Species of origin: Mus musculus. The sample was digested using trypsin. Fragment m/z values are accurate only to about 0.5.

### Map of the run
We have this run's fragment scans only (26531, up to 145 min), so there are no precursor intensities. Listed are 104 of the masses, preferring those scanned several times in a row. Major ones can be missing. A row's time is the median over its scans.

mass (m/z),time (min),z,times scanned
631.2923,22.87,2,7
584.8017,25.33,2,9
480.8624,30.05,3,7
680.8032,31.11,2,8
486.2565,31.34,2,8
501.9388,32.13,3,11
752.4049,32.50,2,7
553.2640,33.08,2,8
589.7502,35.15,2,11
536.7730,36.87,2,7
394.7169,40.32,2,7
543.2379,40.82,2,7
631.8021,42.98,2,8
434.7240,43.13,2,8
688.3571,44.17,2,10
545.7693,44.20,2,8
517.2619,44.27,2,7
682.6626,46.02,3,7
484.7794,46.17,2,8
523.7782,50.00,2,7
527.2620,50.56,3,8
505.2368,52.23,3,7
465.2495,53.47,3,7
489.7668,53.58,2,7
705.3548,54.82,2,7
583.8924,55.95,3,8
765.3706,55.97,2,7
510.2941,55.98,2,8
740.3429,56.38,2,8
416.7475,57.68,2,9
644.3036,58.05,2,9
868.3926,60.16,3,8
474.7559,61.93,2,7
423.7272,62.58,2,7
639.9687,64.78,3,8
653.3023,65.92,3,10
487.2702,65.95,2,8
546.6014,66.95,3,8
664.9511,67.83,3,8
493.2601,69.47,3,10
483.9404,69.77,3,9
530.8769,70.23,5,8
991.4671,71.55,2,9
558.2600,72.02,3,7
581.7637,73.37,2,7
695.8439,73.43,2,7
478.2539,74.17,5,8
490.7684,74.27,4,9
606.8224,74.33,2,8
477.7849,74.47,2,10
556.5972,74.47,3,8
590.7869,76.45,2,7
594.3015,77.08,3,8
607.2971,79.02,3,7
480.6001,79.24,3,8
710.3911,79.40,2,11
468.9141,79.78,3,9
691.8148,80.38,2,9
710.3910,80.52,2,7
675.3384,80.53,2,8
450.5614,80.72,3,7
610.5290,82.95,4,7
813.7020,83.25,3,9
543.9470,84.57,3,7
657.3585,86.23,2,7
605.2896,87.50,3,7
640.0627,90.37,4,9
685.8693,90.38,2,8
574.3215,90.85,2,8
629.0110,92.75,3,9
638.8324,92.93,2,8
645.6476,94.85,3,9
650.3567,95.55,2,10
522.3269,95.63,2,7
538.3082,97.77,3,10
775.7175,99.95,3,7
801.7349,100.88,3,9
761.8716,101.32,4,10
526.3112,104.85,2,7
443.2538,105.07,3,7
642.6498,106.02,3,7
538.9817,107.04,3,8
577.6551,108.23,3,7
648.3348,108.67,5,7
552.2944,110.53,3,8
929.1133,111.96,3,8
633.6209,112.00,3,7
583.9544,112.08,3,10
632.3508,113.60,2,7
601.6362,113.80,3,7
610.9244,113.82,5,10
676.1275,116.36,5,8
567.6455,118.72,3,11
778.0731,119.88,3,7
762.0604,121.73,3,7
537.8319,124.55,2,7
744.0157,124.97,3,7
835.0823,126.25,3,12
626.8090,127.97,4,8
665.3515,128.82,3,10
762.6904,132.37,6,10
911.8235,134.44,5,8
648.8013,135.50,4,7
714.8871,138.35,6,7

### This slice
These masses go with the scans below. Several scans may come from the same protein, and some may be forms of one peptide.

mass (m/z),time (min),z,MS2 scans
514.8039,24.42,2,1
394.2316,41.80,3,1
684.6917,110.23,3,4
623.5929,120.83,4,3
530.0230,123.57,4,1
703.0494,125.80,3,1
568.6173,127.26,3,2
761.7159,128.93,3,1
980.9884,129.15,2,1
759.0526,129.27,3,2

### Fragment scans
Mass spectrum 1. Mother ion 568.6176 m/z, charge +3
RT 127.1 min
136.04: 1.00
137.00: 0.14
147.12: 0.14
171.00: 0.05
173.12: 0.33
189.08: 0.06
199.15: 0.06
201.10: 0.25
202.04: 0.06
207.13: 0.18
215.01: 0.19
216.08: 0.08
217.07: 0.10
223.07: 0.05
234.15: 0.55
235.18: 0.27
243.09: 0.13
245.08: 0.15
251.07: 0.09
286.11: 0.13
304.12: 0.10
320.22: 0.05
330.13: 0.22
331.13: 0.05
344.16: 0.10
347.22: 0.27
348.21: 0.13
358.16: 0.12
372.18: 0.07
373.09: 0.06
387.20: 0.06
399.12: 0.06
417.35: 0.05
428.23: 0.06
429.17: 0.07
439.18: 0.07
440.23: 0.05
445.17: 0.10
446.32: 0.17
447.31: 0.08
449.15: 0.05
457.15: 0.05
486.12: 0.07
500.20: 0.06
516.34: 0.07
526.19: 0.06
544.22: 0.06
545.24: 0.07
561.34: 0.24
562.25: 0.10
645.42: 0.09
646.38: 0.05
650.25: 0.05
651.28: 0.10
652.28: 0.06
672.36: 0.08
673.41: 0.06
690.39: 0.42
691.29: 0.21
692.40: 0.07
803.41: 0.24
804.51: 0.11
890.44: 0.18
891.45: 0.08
Peptide call: FSISTDYSLEDVLSK
Est. probability: 99%
Also possible: none close
Protein: Serine protease inhibitor A3N (Serpina3n, Q91WP6)
Fragment assignments:
136.04	imm(Y)
147.12	y1
207.13	a2
217.07	b2-H2O or y2-NH3
234.15	y2
320.22	a3
330.13	b3-H2O or y3-NH3
347.22	y3
428.23	y4-H2O
446.32	y4
561.34	y5
562.25	y5 13C
651.28	b6
672.36	y6-H2O
690.39	y6
691.29	y6 13C
803.41	y7
804.51	y7 13C
890.44	y8
891.45	y8 13C

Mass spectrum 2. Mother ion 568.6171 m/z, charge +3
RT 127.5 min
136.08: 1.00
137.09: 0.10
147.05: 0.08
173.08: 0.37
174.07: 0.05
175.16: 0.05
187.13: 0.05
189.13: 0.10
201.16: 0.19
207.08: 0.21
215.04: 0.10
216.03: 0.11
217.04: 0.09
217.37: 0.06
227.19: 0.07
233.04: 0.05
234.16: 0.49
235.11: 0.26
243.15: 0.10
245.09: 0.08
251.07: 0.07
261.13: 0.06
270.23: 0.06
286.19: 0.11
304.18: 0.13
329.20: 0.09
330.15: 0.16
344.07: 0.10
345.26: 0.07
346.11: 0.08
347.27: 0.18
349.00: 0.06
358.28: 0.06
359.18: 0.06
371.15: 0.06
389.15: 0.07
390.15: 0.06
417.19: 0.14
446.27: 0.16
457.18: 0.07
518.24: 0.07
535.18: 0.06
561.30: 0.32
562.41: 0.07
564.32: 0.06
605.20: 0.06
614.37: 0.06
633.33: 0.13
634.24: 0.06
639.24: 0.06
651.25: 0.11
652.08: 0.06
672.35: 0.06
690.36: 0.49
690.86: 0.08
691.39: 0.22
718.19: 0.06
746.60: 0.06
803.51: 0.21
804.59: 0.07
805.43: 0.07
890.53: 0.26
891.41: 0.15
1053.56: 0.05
Same precursor as scan 1 and at about the same time. Shared peaks include scan 1's y1, y2, y3, y4, y5, y6, y7 and y8.
Peptide call: FSISTDYSLEDVLSK
Est. probability: 99%
Also possible: none close
Protein: Serine protease inhibitor A3N (Serpina3n, Q91WP6)
Fragment assignments:
136.08	imm(Y)
147.05	y1
207.08	a2
234.16	y2
329.20	y3-H2O
330.15	b3-H2O or y3-NH3
347.27	y3
417.19	b4-H2O
446.27	y4
561.30	y5
562.41	y5 13C
633.33	b6-H2O
634.24	b6-H2O 13C
651.25	b6
652.08	b6 13C
672.35	y6-H2O
690.36	y6
803.51	y7
804.59	y7 13C
890.53	y8
891.41	y8 13C
1053.56	y9

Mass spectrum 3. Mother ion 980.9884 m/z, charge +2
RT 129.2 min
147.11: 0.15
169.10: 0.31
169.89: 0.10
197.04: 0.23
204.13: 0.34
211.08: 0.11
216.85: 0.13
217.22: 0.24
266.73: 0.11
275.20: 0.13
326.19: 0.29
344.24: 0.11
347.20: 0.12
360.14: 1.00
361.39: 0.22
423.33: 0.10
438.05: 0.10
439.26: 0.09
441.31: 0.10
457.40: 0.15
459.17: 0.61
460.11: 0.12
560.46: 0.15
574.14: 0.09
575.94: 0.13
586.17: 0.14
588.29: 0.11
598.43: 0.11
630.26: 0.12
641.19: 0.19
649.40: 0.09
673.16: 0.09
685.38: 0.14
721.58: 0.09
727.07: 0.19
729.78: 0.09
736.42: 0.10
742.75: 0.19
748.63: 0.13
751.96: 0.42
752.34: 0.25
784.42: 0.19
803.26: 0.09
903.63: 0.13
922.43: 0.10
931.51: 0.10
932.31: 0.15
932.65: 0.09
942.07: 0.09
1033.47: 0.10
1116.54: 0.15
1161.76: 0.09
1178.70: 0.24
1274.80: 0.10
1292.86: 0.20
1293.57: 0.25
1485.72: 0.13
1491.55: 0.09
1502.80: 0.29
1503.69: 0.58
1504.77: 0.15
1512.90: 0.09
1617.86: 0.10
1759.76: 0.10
Peptide call: VPFDPLDTFKSEFYAGK
Est. probability: 99%
Also possible: none close
Protein: Serine protease inhibitor A3N (Serpina3n, Q91WP6)
Fragment assignments:
147.11	y1
169.10	a2
197.04	b2
204.13	y2
275.20	y3
326.19	b3-H2O
344.24	b3
441.31	b4-H2O
459.17	b4
460.11	b4 13C
751.96	y13(2+)
784.42	b7
931.51	y16(2+)
1485.72	y13-NH3
1502.80	y13
1617.86	y14

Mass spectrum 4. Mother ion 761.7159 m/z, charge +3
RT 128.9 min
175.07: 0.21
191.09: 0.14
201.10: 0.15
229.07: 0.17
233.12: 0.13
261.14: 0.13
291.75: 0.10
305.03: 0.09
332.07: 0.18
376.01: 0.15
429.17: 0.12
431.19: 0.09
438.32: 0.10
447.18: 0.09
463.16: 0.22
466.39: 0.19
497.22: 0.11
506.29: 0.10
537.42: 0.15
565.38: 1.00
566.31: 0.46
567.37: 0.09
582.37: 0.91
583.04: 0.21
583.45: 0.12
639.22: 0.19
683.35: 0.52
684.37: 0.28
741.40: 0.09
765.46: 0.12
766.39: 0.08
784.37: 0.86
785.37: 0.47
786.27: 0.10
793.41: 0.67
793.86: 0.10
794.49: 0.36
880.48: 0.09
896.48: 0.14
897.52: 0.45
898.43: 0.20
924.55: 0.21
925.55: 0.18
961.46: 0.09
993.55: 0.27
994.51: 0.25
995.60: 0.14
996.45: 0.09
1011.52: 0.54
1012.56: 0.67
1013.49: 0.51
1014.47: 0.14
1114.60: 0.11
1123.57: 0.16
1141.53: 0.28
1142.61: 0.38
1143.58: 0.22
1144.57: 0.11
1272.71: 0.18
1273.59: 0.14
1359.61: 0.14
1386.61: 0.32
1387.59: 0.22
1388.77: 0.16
Peptide call: RPVIVPMMSMEDLTTPYFR
Est. probability: 99%
Also possible: none close
Protein: Serine protease inhibitor A3N (Serpina3n, Q91WP6)
Fragment assignments:
175.07	y1
291.75	y4(2+)
438.32	a4
466.39	b4
506.29	b9(2+)
537.42	a5
565.38	b5
566.31	b5 13C
582.37	y4
683.35	y5
684.37	y5 13C
741.40	b13-H2O(2+)
765.46	a7
784.37	y6
785.37	y6 13C
793.41	b7
880.48	y7-NH3
896.48	a8
897.52	y7
898.43	y7 13C
924.55	b8
993.55	b9-H2O
1011.52	b9
1012.56	y8
1013.49	y8 13C
1123.57	y9-H2O
1141.53	y9
1142.61	b10
1143.58	b10 13C
1272.71	y10
1273.59	y10 13C
1359.61	y11
1386.61	b12
1387.59	b12 13C

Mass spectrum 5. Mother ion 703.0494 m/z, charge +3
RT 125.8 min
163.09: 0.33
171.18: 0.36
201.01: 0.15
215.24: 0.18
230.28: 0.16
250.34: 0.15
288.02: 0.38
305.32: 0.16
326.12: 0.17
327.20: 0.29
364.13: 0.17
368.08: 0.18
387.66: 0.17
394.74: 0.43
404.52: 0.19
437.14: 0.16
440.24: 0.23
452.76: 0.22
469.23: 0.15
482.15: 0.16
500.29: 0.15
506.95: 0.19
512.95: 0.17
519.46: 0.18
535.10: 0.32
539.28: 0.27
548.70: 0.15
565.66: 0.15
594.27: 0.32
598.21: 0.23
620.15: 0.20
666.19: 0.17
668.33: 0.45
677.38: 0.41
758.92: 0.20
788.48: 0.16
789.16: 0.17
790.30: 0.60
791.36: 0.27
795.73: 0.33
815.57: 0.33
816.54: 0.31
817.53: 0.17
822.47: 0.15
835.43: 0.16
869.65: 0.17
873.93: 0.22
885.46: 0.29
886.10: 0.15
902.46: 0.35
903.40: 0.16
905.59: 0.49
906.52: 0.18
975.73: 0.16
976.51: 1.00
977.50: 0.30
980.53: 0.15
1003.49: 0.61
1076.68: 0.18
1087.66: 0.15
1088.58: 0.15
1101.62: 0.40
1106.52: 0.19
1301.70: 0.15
Peptide call: LGIREVFSTQADLSAITGTK
Est. probability: 99%
Also possible: none close
Protein: Serine protease inhibitor A3N (Serpina3n, Q91WP6) (or a close relative)
Fragment assignments:
171.18	b2
440.24	b4
668.33	b6
677.38	y7
790.30	y8
791.36	y8 13C
815.57	b7
885.46	b8-NH3
902.46	b8
903.40	b8 13C
905.59	y9
906.52	y9 13C
976.51	y10
977.50	y10 13C
1003.49	b9

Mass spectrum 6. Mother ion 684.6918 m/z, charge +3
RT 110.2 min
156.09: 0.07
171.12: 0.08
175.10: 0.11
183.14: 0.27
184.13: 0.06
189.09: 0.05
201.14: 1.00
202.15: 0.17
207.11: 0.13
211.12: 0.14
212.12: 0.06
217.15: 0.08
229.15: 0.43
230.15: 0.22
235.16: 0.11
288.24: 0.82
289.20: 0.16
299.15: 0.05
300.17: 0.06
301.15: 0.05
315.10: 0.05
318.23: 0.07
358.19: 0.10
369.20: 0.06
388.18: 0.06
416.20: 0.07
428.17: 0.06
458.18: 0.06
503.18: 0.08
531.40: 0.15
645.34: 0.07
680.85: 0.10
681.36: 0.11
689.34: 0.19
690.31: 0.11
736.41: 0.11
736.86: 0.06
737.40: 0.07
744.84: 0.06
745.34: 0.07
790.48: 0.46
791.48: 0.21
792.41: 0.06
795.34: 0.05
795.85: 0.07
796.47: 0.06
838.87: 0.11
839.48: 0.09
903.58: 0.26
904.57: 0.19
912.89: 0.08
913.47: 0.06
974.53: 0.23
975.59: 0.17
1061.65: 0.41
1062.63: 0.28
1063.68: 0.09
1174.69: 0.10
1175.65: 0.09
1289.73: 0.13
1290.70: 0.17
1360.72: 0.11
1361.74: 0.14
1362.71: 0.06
Peptide call: EVFSTQADLSAITGTKDLR
Est. probability: 99%
Also possible: none close
Protein: Serine protease inhibitor A3N (Serpina3n, Q91WP6) (or a close relative)
Fragment assignments:
175.10	y1
201.14	a2
211.12	b2-H2O
229.15	b2
288.24	y2
358.19	b3-H2O
531.40	y4
645.34	y12(2+)
681.36	y13(2+)
689.34	y6
690.31	y6 13C
744.84	y14(2+)
745.34	b7-H2O
790.48	y7
791.48	y7 13C
795.34	y15(2+)
838.87	y16(2+)
903.58	y8
904.57	y8 13C
974.53	y9
975.59	y9 13C
1061.65	y10
1062.63	y10 13C
1174.69	y11
1289.73	y12
1360.72	y13

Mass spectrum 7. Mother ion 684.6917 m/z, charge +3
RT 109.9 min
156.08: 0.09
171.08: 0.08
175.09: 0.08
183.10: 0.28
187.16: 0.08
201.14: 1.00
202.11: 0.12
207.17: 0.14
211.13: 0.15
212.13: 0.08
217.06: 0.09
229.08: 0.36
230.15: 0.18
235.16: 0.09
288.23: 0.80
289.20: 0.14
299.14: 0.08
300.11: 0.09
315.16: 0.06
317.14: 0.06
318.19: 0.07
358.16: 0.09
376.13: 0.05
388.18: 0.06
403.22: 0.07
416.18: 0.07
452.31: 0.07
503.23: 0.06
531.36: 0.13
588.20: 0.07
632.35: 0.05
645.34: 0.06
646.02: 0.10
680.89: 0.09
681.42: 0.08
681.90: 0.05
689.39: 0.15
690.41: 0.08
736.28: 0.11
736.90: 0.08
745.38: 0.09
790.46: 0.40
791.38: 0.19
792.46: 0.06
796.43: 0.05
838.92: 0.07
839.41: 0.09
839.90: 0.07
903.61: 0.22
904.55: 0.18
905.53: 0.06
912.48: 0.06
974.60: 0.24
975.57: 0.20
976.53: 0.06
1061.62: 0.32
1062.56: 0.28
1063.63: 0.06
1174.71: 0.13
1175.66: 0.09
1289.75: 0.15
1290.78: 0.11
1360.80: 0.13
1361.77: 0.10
The same precursor as scan 6 and at about the same time. Shared peaks include scan 6's y8, y9, y10, y11, y12, y12(2+), y13 and y13(2+).
Peptide call: EVFSTQADLSAITGTKDLR
Est. probability: 99%
Also possible: none close
Protein: Serine protease inhibitor A3N (Serpina3n, Q91WP6) (or a close relative)
Fragment assignments:
175.09	y1
201.14	a2
211.13	b2-H2O
229.08	b2
288.23	y2
358.16	b3-H2O
376.13	b3
403.22	y3
452.31	y8(2+)
531.36	y4
645.34	y12(2+)
680.89	y13(2+)
689.39	y6
690.41	y6 13C
745.38	b7-H2O or y14(2+)
790.46	y7
791.38	y7 13C
839.41	y16(2+)
903.61	y8
912.48	y17(2+)
974.60	y9
1061.62	y10
1174.71	y11
1175.66	y11 13C
1289.75	y12
1290.78	y12 13C
1360.80	y13
1361.77	y13 13C

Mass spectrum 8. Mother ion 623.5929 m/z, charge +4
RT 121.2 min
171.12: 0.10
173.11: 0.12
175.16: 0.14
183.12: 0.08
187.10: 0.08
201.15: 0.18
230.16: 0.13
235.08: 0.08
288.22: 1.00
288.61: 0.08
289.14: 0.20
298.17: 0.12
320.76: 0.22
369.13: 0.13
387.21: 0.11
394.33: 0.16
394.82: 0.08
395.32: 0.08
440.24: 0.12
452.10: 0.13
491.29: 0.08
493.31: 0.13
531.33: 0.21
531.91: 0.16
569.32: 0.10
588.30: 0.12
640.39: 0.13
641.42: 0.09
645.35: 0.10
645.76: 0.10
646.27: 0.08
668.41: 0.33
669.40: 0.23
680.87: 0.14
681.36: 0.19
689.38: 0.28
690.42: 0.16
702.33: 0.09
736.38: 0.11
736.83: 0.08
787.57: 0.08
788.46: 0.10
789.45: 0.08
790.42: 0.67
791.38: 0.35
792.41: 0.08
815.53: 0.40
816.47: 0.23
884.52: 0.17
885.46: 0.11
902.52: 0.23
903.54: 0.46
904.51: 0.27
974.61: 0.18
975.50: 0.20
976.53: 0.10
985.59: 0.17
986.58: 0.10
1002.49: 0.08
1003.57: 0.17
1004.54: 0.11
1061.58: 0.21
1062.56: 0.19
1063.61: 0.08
Relative to scan 5, the neutral mass is about 384.22 Da heavier. Recurring here: scan 5's b2, b4, b6, b7, b8 and b9. Moved by the same mass: scan 5's y7 to 1061.58 (y10 here).
Peptide call: LGIREVFSTQADLSAITGTKDLR
Est. probability: 99%
Also possible: none close
Protein: Serine protease inhibitor A3N (Serpina3n, Q91WP6) (or a close relative)
Fragment assignments:
171.12	b2
175.16	y1
288.22	y2
440.24	b4
531.33	y4
569.32	b5
640.39	a6
645.35	y12(2+)
668.41	b6
681.36	y13(2+)
689.38	y6
690.42	y6 13C
736.83	y20(3+)
790.42	y7
791.38	y7 13C
815.53	b7
816.47	b7 13C
884.52	b8-H2O
902.52	b8
903.54	y8
904.51	y8 13C
974.61	y9
985.59	b9-H2O
1003.57	b9
1004.54	b9 13C
1061.58	y10

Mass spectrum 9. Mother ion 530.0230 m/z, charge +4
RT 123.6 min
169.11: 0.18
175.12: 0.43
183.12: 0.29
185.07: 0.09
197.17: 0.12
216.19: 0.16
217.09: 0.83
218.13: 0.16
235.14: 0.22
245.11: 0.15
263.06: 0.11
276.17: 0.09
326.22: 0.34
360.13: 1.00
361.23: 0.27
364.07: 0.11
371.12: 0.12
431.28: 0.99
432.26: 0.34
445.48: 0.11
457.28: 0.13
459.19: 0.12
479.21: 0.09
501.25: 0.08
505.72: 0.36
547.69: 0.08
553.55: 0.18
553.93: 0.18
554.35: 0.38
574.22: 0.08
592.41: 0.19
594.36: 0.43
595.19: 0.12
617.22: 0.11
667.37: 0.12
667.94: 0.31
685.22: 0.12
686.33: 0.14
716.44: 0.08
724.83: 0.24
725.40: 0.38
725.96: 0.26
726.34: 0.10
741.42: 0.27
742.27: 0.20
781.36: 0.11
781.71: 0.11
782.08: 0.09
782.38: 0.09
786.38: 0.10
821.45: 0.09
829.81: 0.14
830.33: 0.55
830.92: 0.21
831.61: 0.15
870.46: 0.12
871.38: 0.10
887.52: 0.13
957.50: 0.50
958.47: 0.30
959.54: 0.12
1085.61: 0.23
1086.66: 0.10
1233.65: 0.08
Against scan 3, this peptide measures about 156.10 Da heavier. Recurring here: scan 3's b2 and b4. Shifted by that mass, divided by the ion's charge: that scan's y2 to 360.13 (y3 here), y3 to 431.28 (y4 here), y13(2+) to 830.33 (y14(2+) here).
Peptide call: VPFDPLDTFKSEFYAGKR
Est. probability: 99%
Also possible: none close
Protein: Serine protease inhibitor A3N (Serpina3n, Q91WP6)
Fragment assignments:
169.11	a2
175.12	y1
197.17	b2
216.19	y4(2+)
326.22	b3-H2O
360.13	y3
361.23	y3 13C
431.28	y4
432.26	y4 13C
445.48	y11(3+)
459.19	b4
479.21	y8(2+)
553.93	y14(3+)
594.36	y5
595.19	y5 13C
667.37	y11(2+)
724.83	y12(2+)
741.42	y6
781.71	y13(2+)
830.33	y14(2+)
870.46	y7
887.52	y15(2+)
957.50	y8
958.47	y8 13C
1085.61	y9
1086.66	y9 13C

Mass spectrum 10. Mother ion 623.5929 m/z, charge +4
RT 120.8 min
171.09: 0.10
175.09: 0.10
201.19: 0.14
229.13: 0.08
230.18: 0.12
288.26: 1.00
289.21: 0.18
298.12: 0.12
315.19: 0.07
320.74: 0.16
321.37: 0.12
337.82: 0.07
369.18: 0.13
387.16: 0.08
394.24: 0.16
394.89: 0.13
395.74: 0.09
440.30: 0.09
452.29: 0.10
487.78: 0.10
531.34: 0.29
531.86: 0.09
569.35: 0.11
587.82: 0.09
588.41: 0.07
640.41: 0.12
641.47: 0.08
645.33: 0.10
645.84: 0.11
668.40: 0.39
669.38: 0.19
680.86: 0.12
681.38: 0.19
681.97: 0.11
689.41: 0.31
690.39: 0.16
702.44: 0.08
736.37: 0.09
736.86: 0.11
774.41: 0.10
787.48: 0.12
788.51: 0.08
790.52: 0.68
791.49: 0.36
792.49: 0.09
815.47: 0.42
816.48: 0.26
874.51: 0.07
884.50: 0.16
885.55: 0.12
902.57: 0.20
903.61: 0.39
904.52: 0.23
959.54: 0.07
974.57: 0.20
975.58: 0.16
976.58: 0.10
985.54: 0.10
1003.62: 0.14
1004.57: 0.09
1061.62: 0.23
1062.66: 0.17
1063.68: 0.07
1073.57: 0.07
The same precursor as scan 8 and at about the same time. Shared peaks include scan 8's y2, y4, y6, y7, y8, y9, y10 and y12(2+).
Peptide call: LGIREVFSTQADLSAITGTKDLR
Est. probability: 99%
Also possible: none close
Protein: Serine protease inhibitor A3N (Serpina3n, Q91WP6) (or a close relative)
Fragment assignments:
171.09	b2
175.09	y1
288.26	y2
440.30	b4
487.78	y9(2+)
531.34	y4
569.35	b5
587.82	y11(2+)
640.41	a6
645.84	y12(2+)
668.40	b6
669.38	b6 13C
680.86	y13(2+)
689.41	y6
690.39	y6 13C
790.52	y7
791.49	y7 13C
815.47	b7
816.48	b7 13C
874.51	a8
884.50	b8-H2O
902.57	b8
903.61	y8
904.52	y8 13C
974.57	y9
975.58	y9 13C
985.54	b9-H2O
1003.62	b9
1004.57	b9 13C
1061.62	y10
1062.66	y10 13C

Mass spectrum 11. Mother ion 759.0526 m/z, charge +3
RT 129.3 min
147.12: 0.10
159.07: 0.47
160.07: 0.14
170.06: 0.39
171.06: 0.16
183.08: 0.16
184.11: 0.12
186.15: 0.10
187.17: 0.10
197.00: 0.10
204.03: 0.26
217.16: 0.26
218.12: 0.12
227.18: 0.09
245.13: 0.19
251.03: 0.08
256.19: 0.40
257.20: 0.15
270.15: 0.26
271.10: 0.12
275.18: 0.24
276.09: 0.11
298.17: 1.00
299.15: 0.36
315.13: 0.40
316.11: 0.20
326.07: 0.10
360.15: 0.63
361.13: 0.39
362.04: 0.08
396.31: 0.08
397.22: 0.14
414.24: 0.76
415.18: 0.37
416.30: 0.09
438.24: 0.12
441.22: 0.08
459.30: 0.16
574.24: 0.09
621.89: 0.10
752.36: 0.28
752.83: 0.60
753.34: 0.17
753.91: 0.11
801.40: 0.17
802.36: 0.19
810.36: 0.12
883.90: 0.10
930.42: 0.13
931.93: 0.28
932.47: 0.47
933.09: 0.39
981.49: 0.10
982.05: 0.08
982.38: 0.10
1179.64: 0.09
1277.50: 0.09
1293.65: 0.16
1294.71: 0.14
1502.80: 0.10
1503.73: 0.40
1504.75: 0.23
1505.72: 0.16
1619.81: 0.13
Relative to scan 3, this peptide measures about 314.17 Da heavier. The peaks in common include that scan's y1, y2, y3, y13, y13(2+) and y16(2+).
Peptide call: WKVPFDPLDTFKSEFYAGK
Est. probability: 99%
Also possible: none close
Protein: Serine protease inhibitor A3N (Serpina3n, Q91WP6)
Fragment assignments:
147.12	y1
159.07	imm(W)
186.15	y2-H2O
187.17	y2-NH3
204.03	y2
256.19	b4(2+)
275.18	y3
298.17	b2-NH3
315.13	b2
396.31	b3-H2O
397.22	b3-NH3
414.24	b3
438.24	y4
752.36	y13(2+)
801.40	y7
931.93	y16(2+)
1502.80	y13

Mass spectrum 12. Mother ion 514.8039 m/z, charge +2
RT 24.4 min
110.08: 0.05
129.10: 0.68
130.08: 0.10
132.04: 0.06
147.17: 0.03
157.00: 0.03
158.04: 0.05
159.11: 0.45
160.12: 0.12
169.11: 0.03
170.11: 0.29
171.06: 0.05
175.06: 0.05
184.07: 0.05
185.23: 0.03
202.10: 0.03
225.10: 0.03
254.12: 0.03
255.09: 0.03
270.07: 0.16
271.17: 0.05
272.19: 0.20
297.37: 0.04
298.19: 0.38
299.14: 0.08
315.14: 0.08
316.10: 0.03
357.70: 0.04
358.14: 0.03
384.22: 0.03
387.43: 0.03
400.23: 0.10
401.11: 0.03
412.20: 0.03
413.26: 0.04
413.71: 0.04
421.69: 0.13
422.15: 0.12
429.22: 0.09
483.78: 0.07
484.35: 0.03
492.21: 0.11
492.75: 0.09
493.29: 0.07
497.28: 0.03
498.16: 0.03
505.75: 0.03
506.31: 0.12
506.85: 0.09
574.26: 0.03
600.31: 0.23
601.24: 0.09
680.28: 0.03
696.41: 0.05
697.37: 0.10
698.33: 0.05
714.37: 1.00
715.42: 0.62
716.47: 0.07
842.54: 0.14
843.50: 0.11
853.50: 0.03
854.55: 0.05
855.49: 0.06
Peptide call: WKNSLKPR
Est. probability: 99%
Also possible: none close
Protein: Serine protease inhibitor A3N (Serpina3n, Q91WP6) (or a close relative)
Fragment assignments:
157.00	y1-H2O
158.04	y1-NH3
175.06	y1
254.12	y2-H2O
255.09	y2-NH3
272.19	y2
298.19	b2-NH3
315.14	b2
357.70	y6(2+)
400.23	y3
412.20	b3-NH3
421.69	y7(2+)
429.22	b3
505.75	precursor-H2O(2+)
600.31	y5
601.24	y5 13C
696.41	y6-H2O
697.37	y6-NH3
698.33	y6-NH3 13C
714.37	y6
842.54	y7
854.55	b7

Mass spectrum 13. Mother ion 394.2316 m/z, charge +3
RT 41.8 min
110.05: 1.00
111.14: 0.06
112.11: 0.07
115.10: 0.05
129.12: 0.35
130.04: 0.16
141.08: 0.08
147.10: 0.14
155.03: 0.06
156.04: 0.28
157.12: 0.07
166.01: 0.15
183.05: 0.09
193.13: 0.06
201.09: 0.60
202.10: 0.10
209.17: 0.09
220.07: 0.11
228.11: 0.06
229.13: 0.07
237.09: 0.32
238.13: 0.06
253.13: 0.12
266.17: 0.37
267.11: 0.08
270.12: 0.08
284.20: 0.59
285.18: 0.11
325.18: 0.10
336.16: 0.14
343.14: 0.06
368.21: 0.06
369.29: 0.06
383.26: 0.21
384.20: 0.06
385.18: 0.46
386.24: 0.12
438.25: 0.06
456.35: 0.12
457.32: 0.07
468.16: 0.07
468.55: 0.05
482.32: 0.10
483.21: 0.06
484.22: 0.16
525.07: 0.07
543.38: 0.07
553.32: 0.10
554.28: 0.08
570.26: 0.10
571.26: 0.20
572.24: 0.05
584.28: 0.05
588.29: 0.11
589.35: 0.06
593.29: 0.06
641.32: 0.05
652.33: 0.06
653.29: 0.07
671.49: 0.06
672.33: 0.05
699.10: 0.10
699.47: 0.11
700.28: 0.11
Peptide call: DLRVSQVVHK
Est. probability: 99%
Also possible: none close
Protein: Serine protease inhibitor A3N (Serpina3n, Q91WP6) (or a close relative)
Fragment assignments:
110.05	imm(H)
129.12	y1-H2O
147.10	y1
193.13	b3(2+)
201.09	a2
229.13	b2
266.17	y2-H2O or y7(3+)
284.20	y2
368.21	b3-NH3
383.26	y3
384.20	y3 13C
385.18	b3
386.24	b3 13C
482.32	y4
484.22	b4
553.32	b5-H2O
571.26	b5
572.24	b5 13C
593.29	y5-NH3
699.47	b6

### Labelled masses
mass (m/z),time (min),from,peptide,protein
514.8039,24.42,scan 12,WKNSLKPR,Serpina3n (or a close relative)
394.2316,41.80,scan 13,DLRVSQVVHK,Serpina3n (or a close relative)
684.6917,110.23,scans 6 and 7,EVFSTQADLSAITGTKDLR,Serpina3n (or a close relative)
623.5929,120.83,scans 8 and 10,LGIREVFSTQADLSAITGTKDLR,Serpina3n (or a close relative)
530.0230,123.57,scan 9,VPFDPLDTFKSEFYAGKR,Serpina3n
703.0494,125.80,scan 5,LGIREVFSTQADLSAITGTK,Serpina3n (or a close relative)
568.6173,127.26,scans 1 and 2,FSISTDYSLEDVLSK,Serpina3n
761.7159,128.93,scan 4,RPVIVPMMSMEDLTTPYFR,Serpina3n
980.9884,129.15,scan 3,VPFDPLDTFKSEFYAGK,Serpina3n
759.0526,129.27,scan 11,WKVPFDPLDTFKSEFYAGK,Serpina3n

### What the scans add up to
- Scans 1, 2, 3, 4, 5, 6, 7, 8, 9, 10, 11, 12 and 13: 10 peptides of Serine protease inhibitor A3N (Serpina3n, Q91WP6). These scans cover residues 215-253, 297-304 and 314-358 of its 418 residues. 5 of the peptides could also come from a close relative.